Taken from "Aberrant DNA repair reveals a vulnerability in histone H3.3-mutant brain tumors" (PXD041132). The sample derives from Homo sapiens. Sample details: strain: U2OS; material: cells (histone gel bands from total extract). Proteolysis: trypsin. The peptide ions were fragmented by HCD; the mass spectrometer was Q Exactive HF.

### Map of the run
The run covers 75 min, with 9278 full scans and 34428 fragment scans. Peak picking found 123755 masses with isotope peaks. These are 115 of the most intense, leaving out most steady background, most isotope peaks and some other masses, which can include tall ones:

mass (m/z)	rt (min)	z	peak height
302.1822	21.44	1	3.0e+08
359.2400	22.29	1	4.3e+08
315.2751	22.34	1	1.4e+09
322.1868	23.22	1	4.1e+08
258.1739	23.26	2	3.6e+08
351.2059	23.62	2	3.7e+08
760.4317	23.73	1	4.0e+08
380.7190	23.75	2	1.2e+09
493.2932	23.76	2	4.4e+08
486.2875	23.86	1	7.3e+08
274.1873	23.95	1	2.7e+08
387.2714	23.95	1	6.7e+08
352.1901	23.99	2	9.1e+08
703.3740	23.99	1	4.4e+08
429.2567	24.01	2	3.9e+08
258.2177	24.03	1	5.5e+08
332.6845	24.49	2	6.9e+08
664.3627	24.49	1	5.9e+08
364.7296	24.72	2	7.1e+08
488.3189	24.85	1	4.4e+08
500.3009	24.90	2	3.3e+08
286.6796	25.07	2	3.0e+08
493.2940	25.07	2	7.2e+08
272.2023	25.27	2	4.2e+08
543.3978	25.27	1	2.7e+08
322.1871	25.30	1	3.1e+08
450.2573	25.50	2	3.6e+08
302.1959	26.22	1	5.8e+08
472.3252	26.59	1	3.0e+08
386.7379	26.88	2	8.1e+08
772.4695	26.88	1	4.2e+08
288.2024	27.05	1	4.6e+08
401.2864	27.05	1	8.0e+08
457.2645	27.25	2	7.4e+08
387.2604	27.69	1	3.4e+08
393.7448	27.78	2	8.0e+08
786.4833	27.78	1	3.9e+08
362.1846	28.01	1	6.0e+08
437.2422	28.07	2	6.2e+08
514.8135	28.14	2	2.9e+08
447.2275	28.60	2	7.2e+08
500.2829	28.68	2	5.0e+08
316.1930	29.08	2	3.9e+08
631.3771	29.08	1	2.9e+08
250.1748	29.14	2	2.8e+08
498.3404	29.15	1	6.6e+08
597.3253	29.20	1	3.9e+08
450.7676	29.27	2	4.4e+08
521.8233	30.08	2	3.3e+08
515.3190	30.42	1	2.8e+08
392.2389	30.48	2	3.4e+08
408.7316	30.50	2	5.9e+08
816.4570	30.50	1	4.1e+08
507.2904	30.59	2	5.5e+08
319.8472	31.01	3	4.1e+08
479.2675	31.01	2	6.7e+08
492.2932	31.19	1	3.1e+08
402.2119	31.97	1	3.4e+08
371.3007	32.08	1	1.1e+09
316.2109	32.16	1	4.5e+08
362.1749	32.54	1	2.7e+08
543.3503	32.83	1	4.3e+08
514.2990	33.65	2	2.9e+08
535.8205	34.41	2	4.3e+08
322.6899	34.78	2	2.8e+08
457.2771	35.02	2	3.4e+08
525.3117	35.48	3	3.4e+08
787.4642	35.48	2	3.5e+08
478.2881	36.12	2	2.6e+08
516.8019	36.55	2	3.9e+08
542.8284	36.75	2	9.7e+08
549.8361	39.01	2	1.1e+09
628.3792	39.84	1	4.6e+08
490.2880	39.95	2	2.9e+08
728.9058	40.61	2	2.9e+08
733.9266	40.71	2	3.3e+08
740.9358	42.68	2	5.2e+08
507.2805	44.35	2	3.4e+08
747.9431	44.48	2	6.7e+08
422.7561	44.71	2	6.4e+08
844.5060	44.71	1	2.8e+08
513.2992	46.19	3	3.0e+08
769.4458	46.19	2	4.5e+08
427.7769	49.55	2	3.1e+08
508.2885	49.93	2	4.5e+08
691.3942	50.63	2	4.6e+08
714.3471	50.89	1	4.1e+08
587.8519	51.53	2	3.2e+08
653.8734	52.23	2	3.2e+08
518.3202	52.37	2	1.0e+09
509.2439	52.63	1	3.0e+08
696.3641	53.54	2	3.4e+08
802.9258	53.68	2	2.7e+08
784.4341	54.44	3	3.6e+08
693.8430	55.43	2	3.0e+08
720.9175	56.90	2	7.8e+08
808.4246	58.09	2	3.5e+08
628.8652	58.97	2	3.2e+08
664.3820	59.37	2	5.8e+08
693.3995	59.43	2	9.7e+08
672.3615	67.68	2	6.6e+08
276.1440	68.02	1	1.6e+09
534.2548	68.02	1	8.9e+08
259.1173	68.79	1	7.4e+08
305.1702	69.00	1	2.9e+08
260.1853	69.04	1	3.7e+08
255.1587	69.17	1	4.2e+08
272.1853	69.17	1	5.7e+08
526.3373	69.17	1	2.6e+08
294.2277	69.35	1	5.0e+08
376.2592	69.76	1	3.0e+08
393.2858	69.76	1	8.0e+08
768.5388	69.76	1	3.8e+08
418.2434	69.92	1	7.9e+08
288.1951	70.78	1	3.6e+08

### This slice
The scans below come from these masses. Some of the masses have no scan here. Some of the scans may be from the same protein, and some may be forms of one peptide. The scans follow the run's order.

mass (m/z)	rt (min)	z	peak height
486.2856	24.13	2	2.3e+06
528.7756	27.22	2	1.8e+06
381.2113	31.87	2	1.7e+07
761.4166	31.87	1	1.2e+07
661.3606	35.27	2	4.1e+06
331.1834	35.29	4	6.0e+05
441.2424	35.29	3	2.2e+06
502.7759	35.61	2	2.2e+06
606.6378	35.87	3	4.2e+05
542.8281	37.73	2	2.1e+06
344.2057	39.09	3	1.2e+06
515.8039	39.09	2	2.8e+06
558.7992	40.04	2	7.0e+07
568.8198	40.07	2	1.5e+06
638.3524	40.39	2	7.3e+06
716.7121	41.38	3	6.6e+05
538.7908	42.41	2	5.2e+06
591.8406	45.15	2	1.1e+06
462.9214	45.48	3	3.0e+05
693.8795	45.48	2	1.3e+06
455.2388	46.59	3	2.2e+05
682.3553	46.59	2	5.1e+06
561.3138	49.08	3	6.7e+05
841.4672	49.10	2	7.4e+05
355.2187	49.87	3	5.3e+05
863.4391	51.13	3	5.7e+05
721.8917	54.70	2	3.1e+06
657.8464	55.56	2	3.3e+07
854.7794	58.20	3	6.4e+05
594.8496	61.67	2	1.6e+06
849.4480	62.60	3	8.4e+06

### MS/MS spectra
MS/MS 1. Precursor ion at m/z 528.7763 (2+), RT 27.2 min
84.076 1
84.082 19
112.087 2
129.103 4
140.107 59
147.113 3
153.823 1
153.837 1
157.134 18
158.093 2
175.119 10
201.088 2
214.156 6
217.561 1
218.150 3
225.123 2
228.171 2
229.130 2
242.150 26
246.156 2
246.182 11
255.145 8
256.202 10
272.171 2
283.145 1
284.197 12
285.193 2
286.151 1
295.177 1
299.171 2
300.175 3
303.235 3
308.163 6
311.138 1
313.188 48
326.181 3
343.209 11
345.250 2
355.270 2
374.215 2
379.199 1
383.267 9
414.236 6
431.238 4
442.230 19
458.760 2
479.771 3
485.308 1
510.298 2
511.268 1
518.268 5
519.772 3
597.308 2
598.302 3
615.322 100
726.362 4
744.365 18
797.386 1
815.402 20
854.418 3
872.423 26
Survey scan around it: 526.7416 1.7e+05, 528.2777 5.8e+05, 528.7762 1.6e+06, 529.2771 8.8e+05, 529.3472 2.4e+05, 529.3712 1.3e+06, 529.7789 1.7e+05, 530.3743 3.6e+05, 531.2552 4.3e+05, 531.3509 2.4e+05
Best match: K(prop)GAEPSGGAAR [0.90]
Source protein: Ubiquitin-conjugating enzyme E2 C (UBE2C, O00762)
Fragment annotation: 112.087 = immonium R-NH3, 157.134 = a1, 158.093 = y1-NH3, 175.119 = y1, 201.088 = int AE, 214.156 = a2, 225.123 = b2-NH3, 229.130 = y2-NH3, 242.150 = b2, 246.156 = y2, 285.193 = a3, 295.177 = b3-H2O, 308.163 = y7^2, 313.188 = b3, 374.215 = y4, 414.236 = a4, 431.238 = y5, 442.230 = b4, 518.268 = y6, 519.772 = precursor-H2O^2, 597.308 = y7-H2O, 598.302 = y7-NH3, 615.322 = y7, 744.365 = y8, 797.386 = y9-H2O, 815.402 = y9, 854.418 = y10-H2O, 872.423 = y10

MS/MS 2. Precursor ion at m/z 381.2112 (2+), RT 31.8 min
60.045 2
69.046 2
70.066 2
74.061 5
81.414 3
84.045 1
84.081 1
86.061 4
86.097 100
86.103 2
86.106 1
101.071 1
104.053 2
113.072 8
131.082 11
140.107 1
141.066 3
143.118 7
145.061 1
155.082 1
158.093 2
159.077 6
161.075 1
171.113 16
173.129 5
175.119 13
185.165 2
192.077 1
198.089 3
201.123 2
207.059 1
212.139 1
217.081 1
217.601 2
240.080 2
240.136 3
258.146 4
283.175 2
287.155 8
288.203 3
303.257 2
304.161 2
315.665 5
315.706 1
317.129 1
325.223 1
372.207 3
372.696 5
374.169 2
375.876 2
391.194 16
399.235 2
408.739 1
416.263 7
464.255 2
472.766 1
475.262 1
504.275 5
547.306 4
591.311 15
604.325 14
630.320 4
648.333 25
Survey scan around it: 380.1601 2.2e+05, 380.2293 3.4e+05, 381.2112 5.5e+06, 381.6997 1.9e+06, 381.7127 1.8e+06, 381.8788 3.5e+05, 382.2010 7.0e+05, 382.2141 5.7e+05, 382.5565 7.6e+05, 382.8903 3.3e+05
Best match: LGSLSER [0.99]
Source protein: Perilipin-3 (PLIN3, O60664)
Fragment annotation: 60.045 = immonium S, 84.045 = immonium E-H2O, 86.097 = immonium L/I, 143.118 = a2, 145.061 = int GS, 158.093 = y1-NH3, 171.113 = b2, 173.129 = int SL-CO, 175.119 = y1, 201.123 = int SL, 217.081 = int SE, 240.136 = b3-H2O, 258.146 = b3, 287.155 = y5-H2O^2, 304.161 = y2, 315.665 = y6-H2O^2, 372.207 = precursor-H2O^2, 372.696 = precursor-NH3^2, 374.169 = y3-NH3, 391.194 = y3, 504.275 = y4, 591.311 = y5, 630.320 = y6-H2O, 648.333 = y6

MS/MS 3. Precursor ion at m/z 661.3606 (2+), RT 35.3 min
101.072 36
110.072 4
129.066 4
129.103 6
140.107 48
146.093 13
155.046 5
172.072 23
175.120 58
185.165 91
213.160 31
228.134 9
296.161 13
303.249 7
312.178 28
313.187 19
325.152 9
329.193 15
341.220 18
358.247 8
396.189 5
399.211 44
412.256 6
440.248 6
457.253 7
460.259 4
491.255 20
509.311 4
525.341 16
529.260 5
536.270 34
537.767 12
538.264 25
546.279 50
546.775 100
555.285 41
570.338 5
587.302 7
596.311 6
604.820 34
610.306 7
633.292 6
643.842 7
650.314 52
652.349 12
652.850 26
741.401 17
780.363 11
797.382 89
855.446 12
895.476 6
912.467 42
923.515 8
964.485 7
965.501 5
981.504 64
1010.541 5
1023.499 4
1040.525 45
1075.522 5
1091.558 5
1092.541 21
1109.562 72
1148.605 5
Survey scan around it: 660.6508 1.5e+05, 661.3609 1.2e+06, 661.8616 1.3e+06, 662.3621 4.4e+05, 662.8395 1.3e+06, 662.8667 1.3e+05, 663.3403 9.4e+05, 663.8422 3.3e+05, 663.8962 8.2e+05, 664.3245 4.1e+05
Best match: LVQK(prop)FNHSHR [0.90]
Source protein: NSFL1 cofactor p47 (NSFL1C, Q9UNZ2)
Fragment annotation: 101.072 = immonium Q, 110.072 = immonium H, 175.120 = y1, 185.165 = a2, 213.160 = b2, 228.134 = int VQ, 312.178 = y2, 313.187 = int QK(prop), 341.220 = b3, 399.211 = y3, 412.256 = int VQK(prop), 460.259 = int QK(prop)F, 491.255 = y7^2, 525.341 = b4, 536.270 = y4, 546.279 = y8-H2O^2, 546.775 = y8-NH3^2, 555.285 = y8^2, 596.311 = y9-NH3^2, 604.820 = y9^2, 633.292 = y5-NH3, 650.314 = y5, 652.850 = precursor-NH3^2, 797.382 = y6, 923.515 = b7, 964.485 = y7-NH3, 981.504 = y7, 1010.541 = b8, 1091.558 = y8-H2O, 1092.541 = y8-NH3, 1109.562 = y8

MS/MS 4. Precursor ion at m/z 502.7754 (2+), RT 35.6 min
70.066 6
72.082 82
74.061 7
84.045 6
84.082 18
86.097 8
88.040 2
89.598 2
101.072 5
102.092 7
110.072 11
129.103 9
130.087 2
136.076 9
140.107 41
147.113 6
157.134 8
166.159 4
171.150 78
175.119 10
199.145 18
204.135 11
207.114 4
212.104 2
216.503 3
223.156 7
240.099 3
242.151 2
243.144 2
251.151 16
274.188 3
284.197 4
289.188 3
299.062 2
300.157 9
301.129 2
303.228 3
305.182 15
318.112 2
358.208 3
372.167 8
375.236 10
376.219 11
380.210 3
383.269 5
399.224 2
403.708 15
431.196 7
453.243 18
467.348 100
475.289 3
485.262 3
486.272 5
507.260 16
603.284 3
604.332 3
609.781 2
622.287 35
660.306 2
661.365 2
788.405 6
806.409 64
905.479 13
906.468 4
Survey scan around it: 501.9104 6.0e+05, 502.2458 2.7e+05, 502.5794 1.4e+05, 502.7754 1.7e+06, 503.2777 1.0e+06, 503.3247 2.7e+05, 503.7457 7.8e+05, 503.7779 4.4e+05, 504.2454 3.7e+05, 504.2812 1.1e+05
Best match: VVK(prop)DMATGK [0.90]
Source protein: Nucleolysin TIAR (TIAL1, Q01085) (or a close relative)
Fragment annotation: 72.082 = immonium V, 74.061 = immonium T, 84.082 = immonium K-NH3, 88.040 = immonium D, 129.103 = y1-H2O, 130.087 = y1-NH3, 147.113 = y1, 171.150 = a2, 199.145 = b2, 204.135 = y2, 284.197 = int VK(prop), 300.157 = int K(prop)D, 305.182 = y3, 318.112 = int DMA, 358.208 = y4-H2O, 376.219 = y4, 383.269 = b3, 399.224 = int VK(prop)D, 403.708 = y7^2, 431.196 = int K(prop)DM, 453.243 = y8^2, 507.260 = y5, 622.287 = y6, 788.405 = y7-H2O, 806.409 = y7, 905.479 = y8

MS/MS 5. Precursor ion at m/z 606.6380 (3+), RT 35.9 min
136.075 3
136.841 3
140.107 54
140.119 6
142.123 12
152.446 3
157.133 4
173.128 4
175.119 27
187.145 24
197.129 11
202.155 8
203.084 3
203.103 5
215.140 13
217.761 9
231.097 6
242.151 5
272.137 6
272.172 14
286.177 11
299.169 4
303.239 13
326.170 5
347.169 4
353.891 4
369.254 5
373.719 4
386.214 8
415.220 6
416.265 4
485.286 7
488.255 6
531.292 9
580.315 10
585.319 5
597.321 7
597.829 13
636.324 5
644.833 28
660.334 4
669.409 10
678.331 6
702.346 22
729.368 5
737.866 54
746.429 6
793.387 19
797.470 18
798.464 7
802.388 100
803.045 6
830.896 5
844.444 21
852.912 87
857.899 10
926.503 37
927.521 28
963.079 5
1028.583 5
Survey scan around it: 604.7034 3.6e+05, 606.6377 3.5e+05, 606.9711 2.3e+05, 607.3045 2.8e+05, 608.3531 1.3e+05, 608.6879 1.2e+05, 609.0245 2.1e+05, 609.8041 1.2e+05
Best match: ITEADEK(prop)NDRTSLNR [0.90]
Source protein: Large ribosomal subunit protein mL46 (MRPL46, Q9H2W6)
Fragment annotation: 175.119 = y1, 187.145 = a2, 197.129 = b2-H2O, 203.103 = int TE-CO, 215.140 = b2, 231.097 = int TE, 272.137 = y2-NH3, 326.170 = b3-H2O, 373.719 = y6^2, 415.220 = b4, 488.255 = y8^2, 580.315 = y9^2, 636.324 = y10-NH3^2, 644.833 = y10^2, 702.346 = y11^2, 737.866 = y12^2, 746.429 = y6, 793.387 = y13-H2O^2, 802.388 = y13^2, 852.912 = y14^2

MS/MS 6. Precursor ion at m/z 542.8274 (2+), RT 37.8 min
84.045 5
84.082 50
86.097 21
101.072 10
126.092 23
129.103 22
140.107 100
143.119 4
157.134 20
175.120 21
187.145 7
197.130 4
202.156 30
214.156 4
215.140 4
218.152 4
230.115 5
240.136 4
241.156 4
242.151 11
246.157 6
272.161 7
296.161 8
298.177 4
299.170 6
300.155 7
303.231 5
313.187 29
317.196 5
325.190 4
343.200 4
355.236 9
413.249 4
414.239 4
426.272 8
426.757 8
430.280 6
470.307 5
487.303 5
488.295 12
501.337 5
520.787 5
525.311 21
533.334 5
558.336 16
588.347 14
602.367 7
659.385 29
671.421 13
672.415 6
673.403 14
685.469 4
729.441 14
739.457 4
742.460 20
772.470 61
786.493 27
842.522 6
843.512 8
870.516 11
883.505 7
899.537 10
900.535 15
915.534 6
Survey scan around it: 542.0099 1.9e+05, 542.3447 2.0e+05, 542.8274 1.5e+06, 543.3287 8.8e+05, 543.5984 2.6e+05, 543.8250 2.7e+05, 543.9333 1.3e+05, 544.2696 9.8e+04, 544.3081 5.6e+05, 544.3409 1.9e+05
Best match: LTQAIQK(prop)AR [0.90]
Source protein: Small ribosomal subunit protein mS40 (MRPS18B, Q9Y676)
Fragment annotation: 84.045 = immonium Q-NH3, 86.097 = immonium L/I, 101.072 = immonium Q, 175.120 = y1, 187.145 = a2, 197.130 = b2-H2O, 215.140 = b2, 246.157 = y2, 325.190 = b3-H2O, 343.200 = b3, 413.249 = y3-NH3, 414.239 = b4, 430.280 = y3, 558.336 = y4, 671.421 = y5, 742.460 = y6, 870.516 = y7

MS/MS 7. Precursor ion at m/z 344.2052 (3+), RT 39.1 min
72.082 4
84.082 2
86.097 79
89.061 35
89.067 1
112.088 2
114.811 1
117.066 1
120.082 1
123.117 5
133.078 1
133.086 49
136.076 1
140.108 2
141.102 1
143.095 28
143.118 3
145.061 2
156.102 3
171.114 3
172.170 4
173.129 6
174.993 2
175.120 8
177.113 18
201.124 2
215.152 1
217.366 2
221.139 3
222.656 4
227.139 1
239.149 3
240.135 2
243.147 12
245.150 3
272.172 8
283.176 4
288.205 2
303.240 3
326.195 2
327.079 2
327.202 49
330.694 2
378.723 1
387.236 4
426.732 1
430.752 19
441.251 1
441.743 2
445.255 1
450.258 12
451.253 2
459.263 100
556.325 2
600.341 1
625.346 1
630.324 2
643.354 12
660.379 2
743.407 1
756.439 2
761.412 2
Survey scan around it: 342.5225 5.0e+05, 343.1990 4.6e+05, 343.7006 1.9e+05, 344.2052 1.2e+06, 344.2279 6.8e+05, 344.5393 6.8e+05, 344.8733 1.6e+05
Compared with scan 2, this peptide measures about 269.19 Da heavier. Shared peaks include scan 2's b2 and y1. Moved by the same mass: scan 2's y3 to 660.379 (y5 here).
Best match: LGSLSERLR [0.99]
Source protein: Perilipin-3 (PLIN3, O60664)
Fragment annotation: 86.097 = immonium L/I, 112.088 = immonium R-NH3, 117.066 = int GS-CO, 143.118 = a2, 145.061 = int GS, 171.114 = b2, 173.129 = int SL-CO, 175.120 = y1, 201.124 = int SL, 222.656 = y3^2, 240.135 = b3-H2O, 288.205 = y2, 330.694 = y5^2, 378.723 = y6-NH3^2, 387.236 = y6^2, 430.752 = y7^2, 450.258 = y8-H2O^2, 459.263 = y8^2, 556.325 = y4-NH3, 643.354 = y5-NH3, 660.379 = y5, 743.407 = b7, 756.439 = y6-NH3

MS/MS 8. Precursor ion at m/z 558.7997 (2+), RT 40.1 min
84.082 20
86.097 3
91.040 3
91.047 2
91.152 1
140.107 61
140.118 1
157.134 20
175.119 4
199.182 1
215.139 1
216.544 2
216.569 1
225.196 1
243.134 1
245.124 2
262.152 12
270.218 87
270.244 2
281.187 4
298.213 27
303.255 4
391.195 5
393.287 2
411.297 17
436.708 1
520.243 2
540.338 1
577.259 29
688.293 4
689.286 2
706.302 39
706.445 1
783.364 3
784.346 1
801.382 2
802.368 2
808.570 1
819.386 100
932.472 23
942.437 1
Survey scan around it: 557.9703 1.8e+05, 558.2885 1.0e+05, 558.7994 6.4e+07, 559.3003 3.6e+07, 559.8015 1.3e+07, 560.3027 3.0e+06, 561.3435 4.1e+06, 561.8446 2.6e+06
Best match: K(prop)LLEGEESR [0.85]
Source protein: Vimentin (VIM, P08670) (or a close relative)
Fragment annotation: 86.097 = immonium L/I, 157.134 = a1, 175.119 = y1, 215.139 = int LE-CO, 243.134 = int LE, 245.124 = y2-NH3, 262.152 = y2, 270.218 = a2, 281.187 = b2-NH3, 298.213 = b2, 391.195 = y3, 393.287 = b3-H2O, 411.297 = b3, 540.338 = b4, 577.259 = y5, 688.293 = y6-H2O, 706.302 = y6, 801.382 = y7-H2O, 819.386 = y7, 932.472 = y8

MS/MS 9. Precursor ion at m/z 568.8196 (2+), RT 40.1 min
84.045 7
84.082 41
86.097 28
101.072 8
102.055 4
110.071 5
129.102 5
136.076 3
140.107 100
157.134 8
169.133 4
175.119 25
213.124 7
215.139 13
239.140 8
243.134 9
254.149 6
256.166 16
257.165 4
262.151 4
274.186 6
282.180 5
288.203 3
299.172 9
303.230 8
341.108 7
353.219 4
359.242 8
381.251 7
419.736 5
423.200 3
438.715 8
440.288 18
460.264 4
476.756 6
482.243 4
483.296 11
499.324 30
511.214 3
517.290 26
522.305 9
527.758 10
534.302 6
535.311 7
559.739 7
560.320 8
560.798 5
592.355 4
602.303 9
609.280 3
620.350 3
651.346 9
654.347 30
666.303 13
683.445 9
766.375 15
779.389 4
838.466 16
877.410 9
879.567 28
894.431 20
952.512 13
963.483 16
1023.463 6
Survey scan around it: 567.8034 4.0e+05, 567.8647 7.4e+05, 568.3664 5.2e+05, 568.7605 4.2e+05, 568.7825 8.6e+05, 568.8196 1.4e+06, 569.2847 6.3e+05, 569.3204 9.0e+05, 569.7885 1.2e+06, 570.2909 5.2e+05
Best match: K(prop)NK(prop)HGWVR [0.80]; alternatively (prop)-KNK(prop)HGWVR [0.05]
The site of the modification is ambiguous.
Source protein: Large ribosomal subunit protein bL34m (MRPL34, Q9BQ48)
Fragment annotation, taking the likeliest candidate: 110.071 = immonium H, 157.134 = a1, 175.119 = y1, 257.165 = y2-NH3, 274.186 = y2, 299.172 = b2, 419.736 = y6^2, 460.264 = y3, 476.756 = y7^2, 483.296 = b3, 517.290 = y4, 592.355 = a4, 620.350 = b4, 654.347 = y5, 838.466 = y6, 952.512 = y7

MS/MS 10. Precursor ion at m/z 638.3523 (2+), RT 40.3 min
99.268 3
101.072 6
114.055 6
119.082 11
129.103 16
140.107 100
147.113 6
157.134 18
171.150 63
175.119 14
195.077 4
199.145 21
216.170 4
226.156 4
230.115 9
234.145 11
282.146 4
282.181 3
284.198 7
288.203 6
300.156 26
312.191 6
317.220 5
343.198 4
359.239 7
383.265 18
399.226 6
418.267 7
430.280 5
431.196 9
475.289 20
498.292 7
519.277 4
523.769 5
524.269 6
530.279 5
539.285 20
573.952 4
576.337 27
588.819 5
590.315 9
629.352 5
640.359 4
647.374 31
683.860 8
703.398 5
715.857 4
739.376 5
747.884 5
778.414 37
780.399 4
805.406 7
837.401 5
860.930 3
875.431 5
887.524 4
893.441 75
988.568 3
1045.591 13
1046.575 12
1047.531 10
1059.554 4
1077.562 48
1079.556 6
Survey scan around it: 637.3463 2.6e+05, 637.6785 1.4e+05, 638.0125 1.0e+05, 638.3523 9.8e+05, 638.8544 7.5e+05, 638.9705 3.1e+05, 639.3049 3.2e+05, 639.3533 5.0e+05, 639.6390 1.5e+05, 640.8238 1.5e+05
Relative to scan 4, this peptide measures about 271.15 Da heavier. Recurring here: scan 4's b2, b3 and y1. Shifted by that mass: scan 4's y2 to 475.289 (y4 here), y3 to 576.337 (y5 here), y4 to 647.374 (y6 here), y5 to 778.414 (y7 here), y6 to 893.441 (y8 here).
Best match: VVK(prop)DMATGK(prop)SK [0.90]
Source protein: Nucleolysin TIAR (TIAL1, Q01085) (or a close relative)
Fragment annotation: 129.103 = y1-H2O, 147.113 = y1, 171.150 = a2, 199.145 = b2, 230.115 = int ATG, 234.145 = y2, 284.198 = int VK(prop), 300.156 = int K(prop)D, 343.198 = int TGK(prop), 383.265 = b3, 399.226 = int VK(prop)D, 418.267 = y3, 431.196 = int K(prop)DM, 475.289 = y4, 498.292 = b4, 530.279 = y9-H2O^2, 539.285 = y9^2, 576.337 = y5, 588.819 = y10^2, 629.352 = precursor-H2O^2, 647.374 = y6, 778.414 = y7, 875.431 = y8-H2O, 893.441 = y8, 1059.554 = y9-H2O, 1077.562 = y9

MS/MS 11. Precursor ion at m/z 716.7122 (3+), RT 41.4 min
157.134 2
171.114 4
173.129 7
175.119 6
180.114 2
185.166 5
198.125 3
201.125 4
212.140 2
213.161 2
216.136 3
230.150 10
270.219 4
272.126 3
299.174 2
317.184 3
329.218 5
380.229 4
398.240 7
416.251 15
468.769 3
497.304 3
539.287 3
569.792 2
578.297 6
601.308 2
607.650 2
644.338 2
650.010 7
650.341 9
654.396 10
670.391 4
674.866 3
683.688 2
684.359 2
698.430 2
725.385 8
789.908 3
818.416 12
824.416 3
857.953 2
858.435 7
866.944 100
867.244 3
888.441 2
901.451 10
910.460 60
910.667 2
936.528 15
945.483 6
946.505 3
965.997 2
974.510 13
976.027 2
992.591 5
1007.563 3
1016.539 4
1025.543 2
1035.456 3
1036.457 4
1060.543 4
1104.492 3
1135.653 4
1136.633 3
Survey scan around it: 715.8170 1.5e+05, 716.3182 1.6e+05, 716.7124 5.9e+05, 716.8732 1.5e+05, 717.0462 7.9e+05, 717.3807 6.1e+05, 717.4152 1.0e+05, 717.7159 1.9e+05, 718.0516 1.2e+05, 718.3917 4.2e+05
Best match: VTKSPGETSK(prop)PRPFAGGGYR [0.90]
Source protein: NSFL1 cofactor p47 (NSFL1C, Q9UNZ2)
Fragment annotation: 173.129 = a2, 175.119 = y1, 198.125 = int KS-H2O, 201.125 = b2, 212.140 = int TK-H2O, 216.136 = int KS, 230.150 = int TK, 299.174 = int TKS-H2O, 317.184 = int TKS, 329.218 = b3, 398.240 = b4-H2O, 416.251 = b4, 539.287 = y10^2, 650.010 = y18^3, 650.341 = y18^3 M+1, 674.866 = y12^2, 683.688 = y19^3, 725.385 = y13^2, 789.908 = y14^2, 818.416 = y15^2, 824.416 = y8, 858.435 = y16-NH3^2, 866.944 = y16^2, 901.451 = y17-H2O^2, 910.460 = y17^2, 965.997 = y18-NH3^2, 974.510 = y18^2, 1060.543 = y10-NH3

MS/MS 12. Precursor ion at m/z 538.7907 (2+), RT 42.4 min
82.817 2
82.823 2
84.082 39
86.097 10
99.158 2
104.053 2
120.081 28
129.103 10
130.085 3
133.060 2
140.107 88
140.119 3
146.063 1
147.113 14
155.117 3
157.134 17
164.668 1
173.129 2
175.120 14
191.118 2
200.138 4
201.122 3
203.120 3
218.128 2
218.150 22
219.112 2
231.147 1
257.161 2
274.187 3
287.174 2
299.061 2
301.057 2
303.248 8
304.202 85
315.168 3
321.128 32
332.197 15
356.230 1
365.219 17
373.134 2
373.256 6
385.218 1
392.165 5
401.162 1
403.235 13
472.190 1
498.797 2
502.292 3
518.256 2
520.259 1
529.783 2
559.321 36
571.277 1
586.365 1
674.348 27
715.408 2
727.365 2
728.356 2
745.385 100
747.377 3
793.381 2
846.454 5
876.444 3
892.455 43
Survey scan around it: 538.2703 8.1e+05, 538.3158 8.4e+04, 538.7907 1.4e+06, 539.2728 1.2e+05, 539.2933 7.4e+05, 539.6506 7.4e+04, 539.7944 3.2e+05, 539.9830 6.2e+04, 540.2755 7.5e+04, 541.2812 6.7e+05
Best match: K(prop)FADGEVVR [0.90]
Source protein: Delta(14)-sterol reductase LBR (LBR, Q14739)
Fragment annotation: 120.081 = immonium F, 157.134 = a1, 175.120 = y1, 191.118 = int FA-CO, 219.112 = int FA, 257.161 = y2-NH3, 274.187 = y2, 304.202 = a2, 315.168 = b2-NH3, 332.197 = b2, 356.230 = y3-NH3, 373.134 = int ADGE, 373.256 = y3, 403.235 = b3, 529.783 = precursor-H2O^2, 559.321 = y5, 674.348 = y6, 728.356 = y7-NH3, 745.385 = y7, 892.455 = y8

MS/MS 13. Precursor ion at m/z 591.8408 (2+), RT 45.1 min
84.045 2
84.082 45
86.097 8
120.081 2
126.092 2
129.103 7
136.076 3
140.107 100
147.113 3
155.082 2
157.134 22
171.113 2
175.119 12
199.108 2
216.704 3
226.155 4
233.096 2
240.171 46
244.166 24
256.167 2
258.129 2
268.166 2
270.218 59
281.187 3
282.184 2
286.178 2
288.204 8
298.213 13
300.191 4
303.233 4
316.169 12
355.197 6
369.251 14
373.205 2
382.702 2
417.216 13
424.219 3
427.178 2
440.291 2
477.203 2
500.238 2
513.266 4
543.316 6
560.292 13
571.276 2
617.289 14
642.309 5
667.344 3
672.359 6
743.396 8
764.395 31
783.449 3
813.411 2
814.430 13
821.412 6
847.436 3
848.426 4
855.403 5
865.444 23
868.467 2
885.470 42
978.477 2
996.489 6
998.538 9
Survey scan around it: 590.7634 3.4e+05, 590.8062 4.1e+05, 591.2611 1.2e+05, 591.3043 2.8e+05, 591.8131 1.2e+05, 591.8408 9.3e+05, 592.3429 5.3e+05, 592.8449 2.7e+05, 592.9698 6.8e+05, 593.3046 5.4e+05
Best match: K(prop)LAAAEGLEPK [0.90]
Source protein: Protein phosphatase inhibitor 2 family member B (PPP1R2B, Q6NXS1) (or a close relative)
Fragment annotation: 84.045 = immonium E-H2O, 84.082 = immonium K-NH3, 86.097 = immonium L/I, 129.103 = y1-H2O, 147.113 = y1, 157.134 = a1, 226.155 = y2-H2O, 244.166 = y2, 256.167 = b5^2, 270.218 = a2, 281.187 = b2-NH3, 298.213 = b2, 355.197 = y3-H2O, 369.251 = b3, 373.205 = y3, 440.291 = b4, 543.316 = y5, 672.359 = y6, 743.396 = y7, 814.430 = y8, 885.470 = y9

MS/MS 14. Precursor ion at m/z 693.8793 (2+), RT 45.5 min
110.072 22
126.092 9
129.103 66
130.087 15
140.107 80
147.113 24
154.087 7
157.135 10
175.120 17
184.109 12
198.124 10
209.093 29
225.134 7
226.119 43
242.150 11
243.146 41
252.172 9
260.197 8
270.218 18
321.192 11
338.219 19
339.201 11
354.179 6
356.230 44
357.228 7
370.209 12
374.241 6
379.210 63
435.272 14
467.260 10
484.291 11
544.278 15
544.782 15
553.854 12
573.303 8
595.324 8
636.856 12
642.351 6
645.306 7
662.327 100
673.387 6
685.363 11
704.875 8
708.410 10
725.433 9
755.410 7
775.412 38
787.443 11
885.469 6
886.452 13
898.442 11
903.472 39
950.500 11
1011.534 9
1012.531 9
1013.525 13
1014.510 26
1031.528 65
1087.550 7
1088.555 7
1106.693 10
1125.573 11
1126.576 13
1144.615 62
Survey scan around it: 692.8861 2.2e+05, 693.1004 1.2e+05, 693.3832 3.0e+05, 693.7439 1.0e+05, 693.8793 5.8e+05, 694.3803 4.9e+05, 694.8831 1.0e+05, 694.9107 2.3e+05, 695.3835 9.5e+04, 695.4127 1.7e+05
Best match: NKLQQLPADFGR [0.99]
Source protein: Leucine-rich repeat-containing protein 59 (LRRC59, Q96AG4)
Fragment annotation: 175.120 = y1, 225.134 = b2-H2O, 226.119 = b2-NH3, 242.150 = int LQ, 243.146 = b2, 338.219 = b3-H2O, 339.201 = b3-NH3, 356.230 = b3, 370.209 = int LQQ, 379.210 = y3, 467.260 = b4-NH3, 484.291 = b4, 595.324 = b5-NH3, 636.856 = y11^2, 645.306 = y6-NH3, 662.327 = y6, 685.363 = precursor-NH3^2, 708.410 = b6-NH3, 725.433 = b6, 775.412 = y7, 885.469 = y8-H2O, 886.452 = y8-NH3, 903.472 = y8, 1013.525 = y9-H2O, 1014.510 = y9-NH3, 1031.528 = y9, 1144.615 = y10

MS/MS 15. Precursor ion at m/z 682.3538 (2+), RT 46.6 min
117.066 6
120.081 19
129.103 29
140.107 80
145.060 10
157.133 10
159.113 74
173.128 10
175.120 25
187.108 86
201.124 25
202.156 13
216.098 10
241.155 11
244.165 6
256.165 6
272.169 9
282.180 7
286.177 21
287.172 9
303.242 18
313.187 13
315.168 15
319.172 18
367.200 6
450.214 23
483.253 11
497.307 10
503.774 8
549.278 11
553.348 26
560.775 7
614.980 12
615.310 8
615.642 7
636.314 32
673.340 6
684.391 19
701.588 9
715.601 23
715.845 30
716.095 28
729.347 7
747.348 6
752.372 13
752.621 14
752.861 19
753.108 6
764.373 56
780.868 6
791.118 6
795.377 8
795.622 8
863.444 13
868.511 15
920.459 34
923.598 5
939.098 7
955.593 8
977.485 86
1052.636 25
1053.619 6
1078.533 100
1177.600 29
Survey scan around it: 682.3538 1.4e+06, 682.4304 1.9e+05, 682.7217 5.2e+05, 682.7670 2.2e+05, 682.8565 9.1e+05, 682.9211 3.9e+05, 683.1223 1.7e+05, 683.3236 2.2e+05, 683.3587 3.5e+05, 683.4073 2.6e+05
Best match: SVVTGGVQSVMGSR [0.99]
Source protein: Perilipin-3 (PLIN3, O60664)
Fragment annotation: 117.066 = int GS-CO, 145.060 = int GS, 159.113 = a2, 173.128 = int VT-CO, 175.120 = y1, 187.108 = b2, 201.124 = int VT, 216.098 = int QS, 286.177 = b3, 315.168 = int VQS, 319.172 = y3, 450.214 = y4, 483.253 = b6-H2O, 549.278 = y5, 636.314 = y6, 747.348 = y7-NH3, 764.373 = y7, 863.444 = y8, 920.459 = y9, 977.485 = y10, 1078.533 = y11, 1177.600 = y12

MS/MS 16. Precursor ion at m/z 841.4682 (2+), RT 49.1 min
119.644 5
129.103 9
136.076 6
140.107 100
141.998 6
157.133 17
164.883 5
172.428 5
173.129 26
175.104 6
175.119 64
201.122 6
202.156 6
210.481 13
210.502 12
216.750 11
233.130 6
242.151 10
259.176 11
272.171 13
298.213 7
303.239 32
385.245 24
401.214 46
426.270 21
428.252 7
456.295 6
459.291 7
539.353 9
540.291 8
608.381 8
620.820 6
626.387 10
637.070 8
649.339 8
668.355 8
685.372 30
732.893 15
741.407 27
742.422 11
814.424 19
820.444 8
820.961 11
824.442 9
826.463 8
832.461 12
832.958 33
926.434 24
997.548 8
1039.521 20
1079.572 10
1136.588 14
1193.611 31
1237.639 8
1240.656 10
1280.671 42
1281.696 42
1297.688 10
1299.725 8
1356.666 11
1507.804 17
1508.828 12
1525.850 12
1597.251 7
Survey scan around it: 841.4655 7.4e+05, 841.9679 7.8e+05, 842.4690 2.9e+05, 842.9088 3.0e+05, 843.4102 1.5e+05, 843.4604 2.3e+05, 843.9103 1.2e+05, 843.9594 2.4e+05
Best match: SIK(prop)GK(prop)LEEQRPER [0.90]
Source protein: Translationally-controlled tumor protein (TPT1, P13693)
Fragment annotation: 173.129 = a2, 175.119 = y1, 201.122 = b2, 242.151 = int K(prop)G, 298.213 = int IK(prop), 385.245 = b3, 401.214 = y3, 426.270 = int K(prop)GK(prop), 539.353 = int IK(prop)GK(prop), 540.291 = y4-NH3, 608.381 = b5-H2O, 626.387 = b5, 649.339 = y10^2, 668.355 = y5-NH3, 685.372 = y5, 732.893 = y11-NH3^2, 741.407 = y11^2, 814.424 = y6, 832.461 = precursor-H2O^2, 832.958 = precursor-NH3^2, 926.434 = y7-NH3, 997.548 = b8, 1039.521 = y8-NH3, 1240.656 = y9, 1280.671 = y10-NH3, 1281.696 = b10, 1297.688 = y10, 1507.804 = b12

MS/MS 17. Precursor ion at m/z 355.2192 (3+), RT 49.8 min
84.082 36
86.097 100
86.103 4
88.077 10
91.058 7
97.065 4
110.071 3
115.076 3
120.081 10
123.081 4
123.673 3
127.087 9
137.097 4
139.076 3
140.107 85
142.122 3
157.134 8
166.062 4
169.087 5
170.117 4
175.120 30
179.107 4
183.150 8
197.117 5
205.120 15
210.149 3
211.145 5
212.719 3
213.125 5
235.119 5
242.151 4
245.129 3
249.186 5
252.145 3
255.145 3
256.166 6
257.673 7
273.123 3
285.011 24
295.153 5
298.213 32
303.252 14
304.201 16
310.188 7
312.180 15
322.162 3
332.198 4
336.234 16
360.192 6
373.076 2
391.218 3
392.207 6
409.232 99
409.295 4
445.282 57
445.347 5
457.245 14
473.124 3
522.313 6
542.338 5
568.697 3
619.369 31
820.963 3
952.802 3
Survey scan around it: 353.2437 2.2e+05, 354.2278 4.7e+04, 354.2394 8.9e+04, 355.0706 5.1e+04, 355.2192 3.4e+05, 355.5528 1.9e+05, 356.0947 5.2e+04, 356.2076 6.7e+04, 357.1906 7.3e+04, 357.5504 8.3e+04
Best match: IK(prop)FPLPHR [0.85]
Source protein: Large ribosomal subunit protein eL20 (RPL18A, Q02543)
Fragment annotation: 86.097 = immonium L/I, 110.071 = immonium H, 120.081 = immonium F, 175.120 = y1, 183.150 = int PL-CO, 205.120 = y3^2, 211.145 = int PL, 235.119 = int PH, 245.129 = int FP, 295.153 = y2-NH3, 298.213 = b2, 304.201 = int K(prop)F-CO, 310.188 = y5^2, 312.180 = y2, 332.198 = int K(prop)F, 391.218 = y3-H2O, 392.207 = y3-NH3, 409.232 = y3, 445.282 = b3, 522.313 = y4, 542.338 = b4, 619.369 = y5

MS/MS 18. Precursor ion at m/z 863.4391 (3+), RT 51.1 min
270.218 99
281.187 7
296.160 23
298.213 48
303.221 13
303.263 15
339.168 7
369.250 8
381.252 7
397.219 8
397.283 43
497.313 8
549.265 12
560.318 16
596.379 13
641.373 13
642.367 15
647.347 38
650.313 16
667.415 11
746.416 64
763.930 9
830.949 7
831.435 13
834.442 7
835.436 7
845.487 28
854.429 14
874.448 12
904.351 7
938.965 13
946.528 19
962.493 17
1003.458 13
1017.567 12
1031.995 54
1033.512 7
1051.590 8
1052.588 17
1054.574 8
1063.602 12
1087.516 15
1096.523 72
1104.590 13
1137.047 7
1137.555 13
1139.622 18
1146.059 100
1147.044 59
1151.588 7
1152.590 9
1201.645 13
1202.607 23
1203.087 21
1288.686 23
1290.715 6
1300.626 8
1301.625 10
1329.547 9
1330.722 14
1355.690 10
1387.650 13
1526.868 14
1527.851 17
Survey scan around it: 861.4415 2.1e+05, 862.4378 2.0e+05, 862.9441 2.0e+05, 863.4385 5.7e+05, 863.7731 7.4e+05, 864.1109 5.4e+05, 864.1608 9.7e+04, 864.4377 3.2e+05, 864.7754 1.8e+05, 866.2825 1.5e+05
Best match: K(prop)LVEGEEGRMDSPSATVVSAVQSR [0.85]
Source protein: Keratin, type II cytoskeletal 80 (KRT80, Q6KB66) (or a close relative), a common contaminant
Fragment annotation: 270.218 = a2, 281.187 = b2-NH3, 298.213 = b2, 397.283 = b3, 560.318 = y5, 647.347 = y6, 746.416 = y7, 845.487 = y8, 874.448 = y17^2, 938.965 = y18^2, 946.528 = y9, 962.493 = b18-H2O^2, 1017.567 = y10, 1031.995 = y20^2, 1087.516 = y21-H2O^2, 1096.523 = y21^2, 1104.590 = y11, 1137.047 = y22-H2O^2, 1137.555 = y22-NH3^2, 1146.059 = y22^2, 1201.645 = y12, 1202.607 = y23^2, 1288.686 = y13, 1300.626 = b11, 1301.625 = b11 M+1, 1387.650 = b12

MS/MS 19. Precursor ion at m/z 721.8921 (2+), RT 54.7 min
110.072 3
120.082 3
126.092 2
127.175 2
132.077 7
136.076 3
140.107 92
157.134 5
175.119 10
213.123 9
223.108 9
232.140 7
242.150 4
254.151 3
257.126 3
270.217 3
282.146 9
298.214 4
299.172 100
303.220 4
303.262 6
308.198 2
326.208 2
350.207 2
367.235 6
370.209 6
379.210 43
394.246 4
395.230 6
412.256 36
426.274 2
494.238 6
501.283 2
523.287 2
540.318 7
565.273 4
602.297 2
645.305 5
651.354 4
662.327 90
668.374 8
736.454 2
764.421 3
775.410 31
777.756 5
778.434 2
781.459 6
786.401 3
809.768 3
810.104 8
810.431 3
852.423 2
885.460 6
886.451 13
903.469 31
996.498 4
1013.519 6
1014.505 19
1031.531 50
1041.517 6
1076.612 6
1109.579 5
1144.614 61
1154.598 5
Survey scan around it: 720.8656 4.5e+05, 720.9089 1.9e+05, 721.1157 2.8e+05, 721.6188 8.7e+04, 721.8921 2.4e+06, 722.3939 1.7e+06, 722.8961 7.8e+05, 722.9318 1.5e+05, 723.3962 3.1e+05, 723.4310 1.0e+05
Compared with scan 14, this peptide measures about 56.03 Da heavier. The peaks in common include that scan's y1, y3, y6, y7, y8, y9 and y10. Shifted by that mass: scan 14's b2 to 299.172, b3 to 412.256, b4 to 540.318, b6 to 781.459.
Best match: NK(prop)LQQLPADFGR [0.90]
Source protein: Leucine-rich repeat-containing protein 59 (LRRC59, Q96AG4)
Fragment annotation: 120.082 = immonium F, 175.119 = y1, 232.140 = y2, 242.150 = int LQ, 257.126 = int QQ, 270.217 = int K(prop)L-CO, 282.146 = b2-NH3, 298.214 = int K(prop)L, 299.172 = b2, 370.209 = int LQQ, 379.210 = y3, 394.246 = b3-H2O, 395.230 = b3-NH3, 412.256 = b3, 426.274 = int K(prop)LQ, 494.238 = y4, 523.287 = b4-NH3, 540.318 = b4, 565.273 = y5, 645.305 = y6-NH3, 662.327 = y6, 668.374 = b5, 775.410 = y7, 781.459 = b6, 885.460 = y8-H2O, 886.451 = y8-NH3, 903.469 = y8, 1013.519 = y9-H2O, 1014.505 = y9-NH3, 1031.531 = y9, 1144.614 = y10

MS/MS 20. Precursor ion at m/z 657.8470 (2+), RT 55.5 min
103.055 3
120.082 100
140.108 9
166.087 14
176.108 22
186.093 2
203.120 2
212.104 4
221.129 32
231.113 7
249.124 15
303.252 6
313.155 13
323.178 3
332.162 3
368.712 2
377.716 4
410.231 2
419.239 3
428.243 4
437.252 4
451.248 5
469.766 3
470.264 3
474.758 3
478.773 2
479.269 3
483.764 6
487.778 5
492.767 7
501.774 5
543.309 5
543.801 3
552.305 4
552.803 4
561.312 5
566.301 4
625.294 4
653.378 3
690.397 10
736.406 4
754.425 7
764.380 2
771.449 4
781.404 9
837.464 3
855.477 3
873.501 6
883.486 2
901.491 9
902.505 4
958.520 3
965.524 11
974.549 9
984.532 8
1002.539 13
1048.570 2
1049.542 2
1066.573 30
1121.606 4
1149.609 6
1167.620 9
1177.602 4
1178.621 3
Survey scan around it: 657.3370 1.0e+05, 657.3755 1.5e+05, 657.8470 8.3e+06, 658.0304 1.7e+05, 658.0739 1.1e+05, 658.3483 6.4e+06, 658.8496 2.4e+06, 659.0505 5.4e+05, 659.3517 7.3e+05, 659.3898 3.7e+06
Best match: FTTK(prop)RPNTFF [0.90]
Source protein: Large ribosomal subunit protein eL20 (RPL18A, Q02543)
Fragment annotation: 120.082 = immonium F, 166.087 = y1, 212.104 = int PN, 221.129 = a2, 231.113 = b2-H2O, 249.124 = b2, 313.155 = y2, 332.162 = b3-H2O, 451.248 = b7^2, 492.767 = b8-H2O^2, 501.774 = b8^2, 566.301 = b9-H2O^2, 625.294 = y5, 690.397 = b5, 764.380 = y6-NH3, 781.404 = y6, 873.501 = a7, 883.486 = b7-H2O, 901.491 = b7, 965.524 = y7, 974.549 = a8, 984.532 = b8-H2O, 1002.539 = b8, 1048.570 = y8-H2O, 1049.542 = y8-NH3, 1066.573 = y8, 1149.609 = b9, 1167.620 = y9

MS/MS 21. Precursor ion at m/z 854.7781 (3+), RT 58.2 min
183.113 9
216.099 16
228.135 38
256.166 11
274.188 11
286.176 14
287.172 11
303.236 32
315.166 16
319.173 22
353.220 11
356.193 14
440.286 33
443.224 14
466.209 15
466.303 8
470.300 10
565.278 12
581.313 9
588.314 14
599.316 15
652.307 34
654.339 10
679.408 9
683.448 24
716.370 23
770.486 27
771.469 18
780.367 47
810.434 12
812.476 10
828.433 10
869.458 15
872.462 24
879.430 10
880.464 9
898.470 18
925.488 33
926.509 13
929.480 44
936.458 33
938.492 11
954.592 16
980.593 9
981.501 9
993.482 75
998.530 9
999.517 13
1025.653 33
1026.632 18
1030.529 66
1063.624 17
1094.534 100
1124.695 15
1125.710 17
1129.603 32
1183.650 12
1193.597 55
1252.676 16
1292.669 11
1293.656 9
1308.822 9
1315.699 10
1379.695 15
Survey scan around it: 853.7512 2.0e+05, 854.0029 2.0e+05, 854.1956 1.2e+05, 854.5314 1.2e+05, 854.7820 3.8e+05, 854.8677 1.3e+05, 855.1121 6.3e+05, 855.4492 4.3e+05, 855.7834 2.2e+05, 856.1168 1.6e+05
Best match: GAVQSGVDK(prop)TK(prop)SVVTGGVQSVM(ox)GSR [0.90]
Source protein: Perilipin-3 (PLIN3, O60664)
Fragment annotation: 216.099 = int QS, 228.135 = b3, 286.176 = int K(prop)T, 315.166 = int VQS, 319.173 = y3, 356.193 = b4, 443.224 = b5, 466.209 = y4, 470.300 = int K(prop)TK(prop), 565.278 = y5, 581.313 = b7-H2O, 588.314 = y6-CH4SO, 599.316 = b7, 652.307 = y6, 716.370 = y7-CH4SO, 780.367 = y7, 872.462 = y9-CH4SO, 879.430 = y8, 880.464 = b9-H2O, 898.470 = b9, 929.480 = y10-CH4SO, 936.458 = y9, 981.501 = b10-H2O, 993.482 = y10, 999.517 = b10, 1030.529 = y11-CH4SO, 1094.534 = y11, 1129.603 = y12-CH4SO, 1183.650 = b11, 1193.597 = y12, 1292.669 = y13, 1315.699 = y14-CH4SO, 1379.695 = y14

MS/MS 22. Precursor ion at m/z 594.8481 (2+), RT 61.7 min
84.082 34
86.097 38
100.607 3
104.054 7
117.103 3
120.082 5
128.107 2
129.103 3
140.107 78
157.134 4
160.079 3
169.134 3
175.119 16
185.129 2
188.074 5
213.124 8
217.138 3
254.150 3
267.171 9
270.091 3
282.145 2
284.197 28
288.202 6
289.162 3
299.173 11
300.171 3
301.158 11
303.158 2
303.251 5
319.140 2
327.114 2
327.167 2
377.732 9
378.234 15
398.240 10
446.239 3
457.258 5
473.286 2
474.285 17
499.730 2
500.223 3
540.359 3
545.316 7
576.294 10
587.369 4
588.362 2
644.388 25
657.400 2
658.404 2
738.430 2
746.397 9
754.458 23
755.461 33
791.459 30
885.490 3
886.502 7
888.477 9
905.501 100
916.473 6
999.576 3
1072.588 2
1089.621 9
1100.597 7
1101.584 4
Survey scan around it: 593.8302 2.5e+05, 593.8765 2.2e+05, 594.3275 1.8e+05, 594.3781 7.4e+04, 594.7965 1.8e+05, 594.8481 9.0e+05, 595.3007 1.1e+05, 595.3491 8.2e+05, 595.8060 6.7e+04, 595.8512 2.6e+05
Best match: VK(prop)NFGIWLR [0.90]
Source protein: Large ribosomal subunit protein eL20 (RPL18A, Q02543)
Fragment annotation: 86.097 = immonium L/I, 120.082 = immonium F, 175.119 = y1, 267.171 = b2-NH3, 284.197 = b2, 288.202 = y2, 299.173 = int K(prop)N, 300.171 = int IW, 319.140 = int NFG, 398.240 = b3, 446.239 = int K(prop)NF, 457.258 = y3-NH3, 474.285 = y3, 587.369 = y4, 644.388 = y5, 791.459 = y6, 888.477 = y7-NH3, 905.501 = y7, 1072.588 = y8-NH3, 1089.621 = y8

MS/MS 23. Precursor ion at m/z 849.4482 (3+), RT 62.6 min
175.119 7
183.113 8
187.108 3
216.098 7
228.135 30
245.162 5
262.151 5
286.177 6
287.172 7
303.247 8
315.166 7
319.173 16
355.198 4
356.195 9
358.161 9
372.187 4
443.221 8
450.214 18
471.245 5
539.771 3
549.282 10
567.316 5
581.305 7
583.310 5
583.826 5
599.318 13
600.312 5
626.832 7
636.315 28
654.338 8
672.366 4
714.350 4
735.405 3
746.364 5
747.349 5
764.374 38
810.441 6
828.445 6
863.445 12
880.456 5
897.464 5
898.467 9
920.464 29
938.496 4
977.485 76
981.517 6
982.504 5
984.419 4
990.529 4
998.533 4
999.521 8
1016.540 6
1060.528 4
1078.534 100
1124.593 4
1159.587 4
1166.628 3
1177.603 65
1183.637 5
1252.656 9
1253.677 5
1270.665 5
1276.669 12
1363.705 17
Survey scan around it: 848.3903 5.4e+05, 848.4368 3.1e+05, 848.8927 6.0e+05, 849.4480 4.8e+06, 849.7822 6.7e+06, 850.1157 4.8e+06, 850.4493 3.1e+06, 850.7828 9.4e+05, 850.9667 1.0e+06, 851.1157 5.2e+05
Against scan 21, the neutral mass is about 15.99 Da lighter. The peaks in common include scan 21's b3, b4, b5, b7, b9, b10, b11 and y3. Moved by the same mass: scan 21's y4 to 450.214, y5 to 549.282, y6 to 636.315, y7 to 764.374, y8 to 863.445.
Best match: GAVQSGVDK(prop)TK(prop)SVVTGGVQSVMGSR [0.90]
Source protein: Perilipin-3 (PLIN3, O60664)
Fragment annotation: 175.119 = y1, 187.108 = int SV, 216.098 = int QS, 228.135 = b3, 262.151 = y2, 286.177 = int K(prop)T, 315.166 = int VQS, 319.173 = y3, 356.195 = b4, 372.187 = int VQSG, 443.221 = b5, 450.214 = y4, 539.771 = y11^2, 549.282 = y5, 581.305 = b7-H2O, 583.310 = b11-H2O^2, 599.318 = b7, 626.832 = b12-H2O^2, 636.315 = y6, 714.350 = b8, 746.364 = y7-H2O, 747.349 = y7-NH3, 764.374 = y7, 863.445 = y8, 880.456 = b9-H2O, 898.467 = b9, 920.464 = y9, 977.485 = y10, 990.529 = b20-H2O^2, 999.521 = b10, 1060.528 = y11-H2O, 1078.534 = y11, 1159.587 = y12-H2O, 1177.603 = y12, 1183.637 = b11, 1252.656 = b12-H2O, 1270.665 = b12, 1276.669 = y13, 1363.705 = y14

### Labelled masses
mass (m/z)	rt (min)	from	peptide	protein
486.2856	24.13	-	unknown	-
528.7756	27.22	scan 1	K(prop)GAEPSGGAAR	UBE2C
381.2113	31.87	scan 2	LGSLSER	PLIN3
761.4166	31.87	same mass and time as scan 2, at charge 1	LGSLSER	PLIN3
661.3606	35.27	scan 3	LVQK(prop)FNHSHR	NSFL1C
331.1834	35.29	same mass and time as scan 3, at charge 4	LVQK(prop)FNHSHR	NSFL1C
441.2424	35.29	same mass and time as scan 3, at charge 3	LVQK(prop)FNHSHR	NSFL1C
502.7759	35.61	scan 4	VVK(prop)DMATGK	TIAL1 (or a close relative)
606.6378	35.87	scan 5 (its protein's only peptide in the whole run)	ITEADEK(prop)NDRTSLNR	MRPL46 (rests on one peptide)
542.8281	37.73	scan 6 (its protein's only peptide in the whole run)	LTQAIQK(prop)AR	MRPS18B (rests on one peptide)
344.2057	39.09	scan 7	LGSLSERLR	PLIN3
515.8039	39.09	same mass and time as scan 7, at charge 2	LGSLSERLR	PLIN3
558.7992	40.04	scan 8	K(prop)LLEGEESR	VIM (or a close relative)
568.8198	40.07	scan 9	K(prop)NK(prop)HGWVR (site uncertain)	MRPL34
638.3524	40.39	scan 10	VVK(prop)DMATGK(prop)SK	TIAL1 (or a close relative)
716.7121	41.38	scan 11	VTKSPGETSK(prop)PRPFAGGGYR	NSFL1C
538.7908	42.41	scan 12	K(prop)FADGEVVR	LBR
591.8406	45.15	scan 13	K(prop)LAAAEGLEPK	PPP1R2B (or a close relative)
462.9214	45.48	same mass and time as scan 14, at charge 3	NKLQQLPADFGR	LRRC59
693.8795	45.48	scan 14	NKLQQLPADFGR	LRRC59
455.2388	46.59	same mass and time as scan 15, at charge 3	SVVTGGVQSVMGSR	PLIN3
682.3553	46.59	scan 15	SVVTGGVQSVMGSR	PLIN3
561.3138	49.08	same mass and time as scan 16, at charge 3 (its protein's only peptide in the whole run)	SIK(prop)GK(prop)LEEQRPER	TPT1 (rests on one peptide)
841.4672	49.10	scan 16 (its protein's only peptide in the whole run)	SIK(prop)GK(prop)LEEQRPER	TPT1 (rests on one peptide)
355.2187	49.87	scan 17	IK(prop)FPLPHR	RPL18A
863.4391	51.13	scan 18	K(prop)LVEGEEGRMDSPSATVVSAVQSR	KRT80 (or a close relative), a contaminant
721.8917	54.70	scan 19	NK(prop)LQQLPADFGR	LRRC59
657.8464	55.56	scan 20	FTTK(prop)RPNTFF	RPL18A
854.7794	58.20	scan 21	GAVQSGVDK(prop)TK(prop)SVVTGGVQSVM(ox)GSR	PLIN3
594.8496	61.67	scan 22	VK(prop)NFGIWLR	RPL18A
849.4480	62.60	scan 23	GAVQSGVDK(prop)TK(prop)SVVTGGVQSVMGSR	PLIN3

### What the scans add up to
- Scans 2, 7, 15, 21 and 23: 4 peptides of Perilipin-3 (PLIN3, O60664). These scans cover residues 156-180 and 239-247 of its 434 residues.
- Scans 3 and 11: 2 peptides of NSFL1 cofactor p47 (NSFL1C, Q9UNZ2). These scans cover residues 137-156 and 308-317 of its 370 residues.
- Scans 4 and 10: 2 peptides of Nucleolysin TIAR (TIAL1, Q01085). These scans cover residues 128-138 of its 375 residues. Each could also come from a close relative.
- Scans 17, 20 and 22: 3 peptides of Large ribosomal subunit protein eL20 (RPL18A, Q02543). These scans cover residues 75-83, 150-157 and 167-176 of its 176 residues.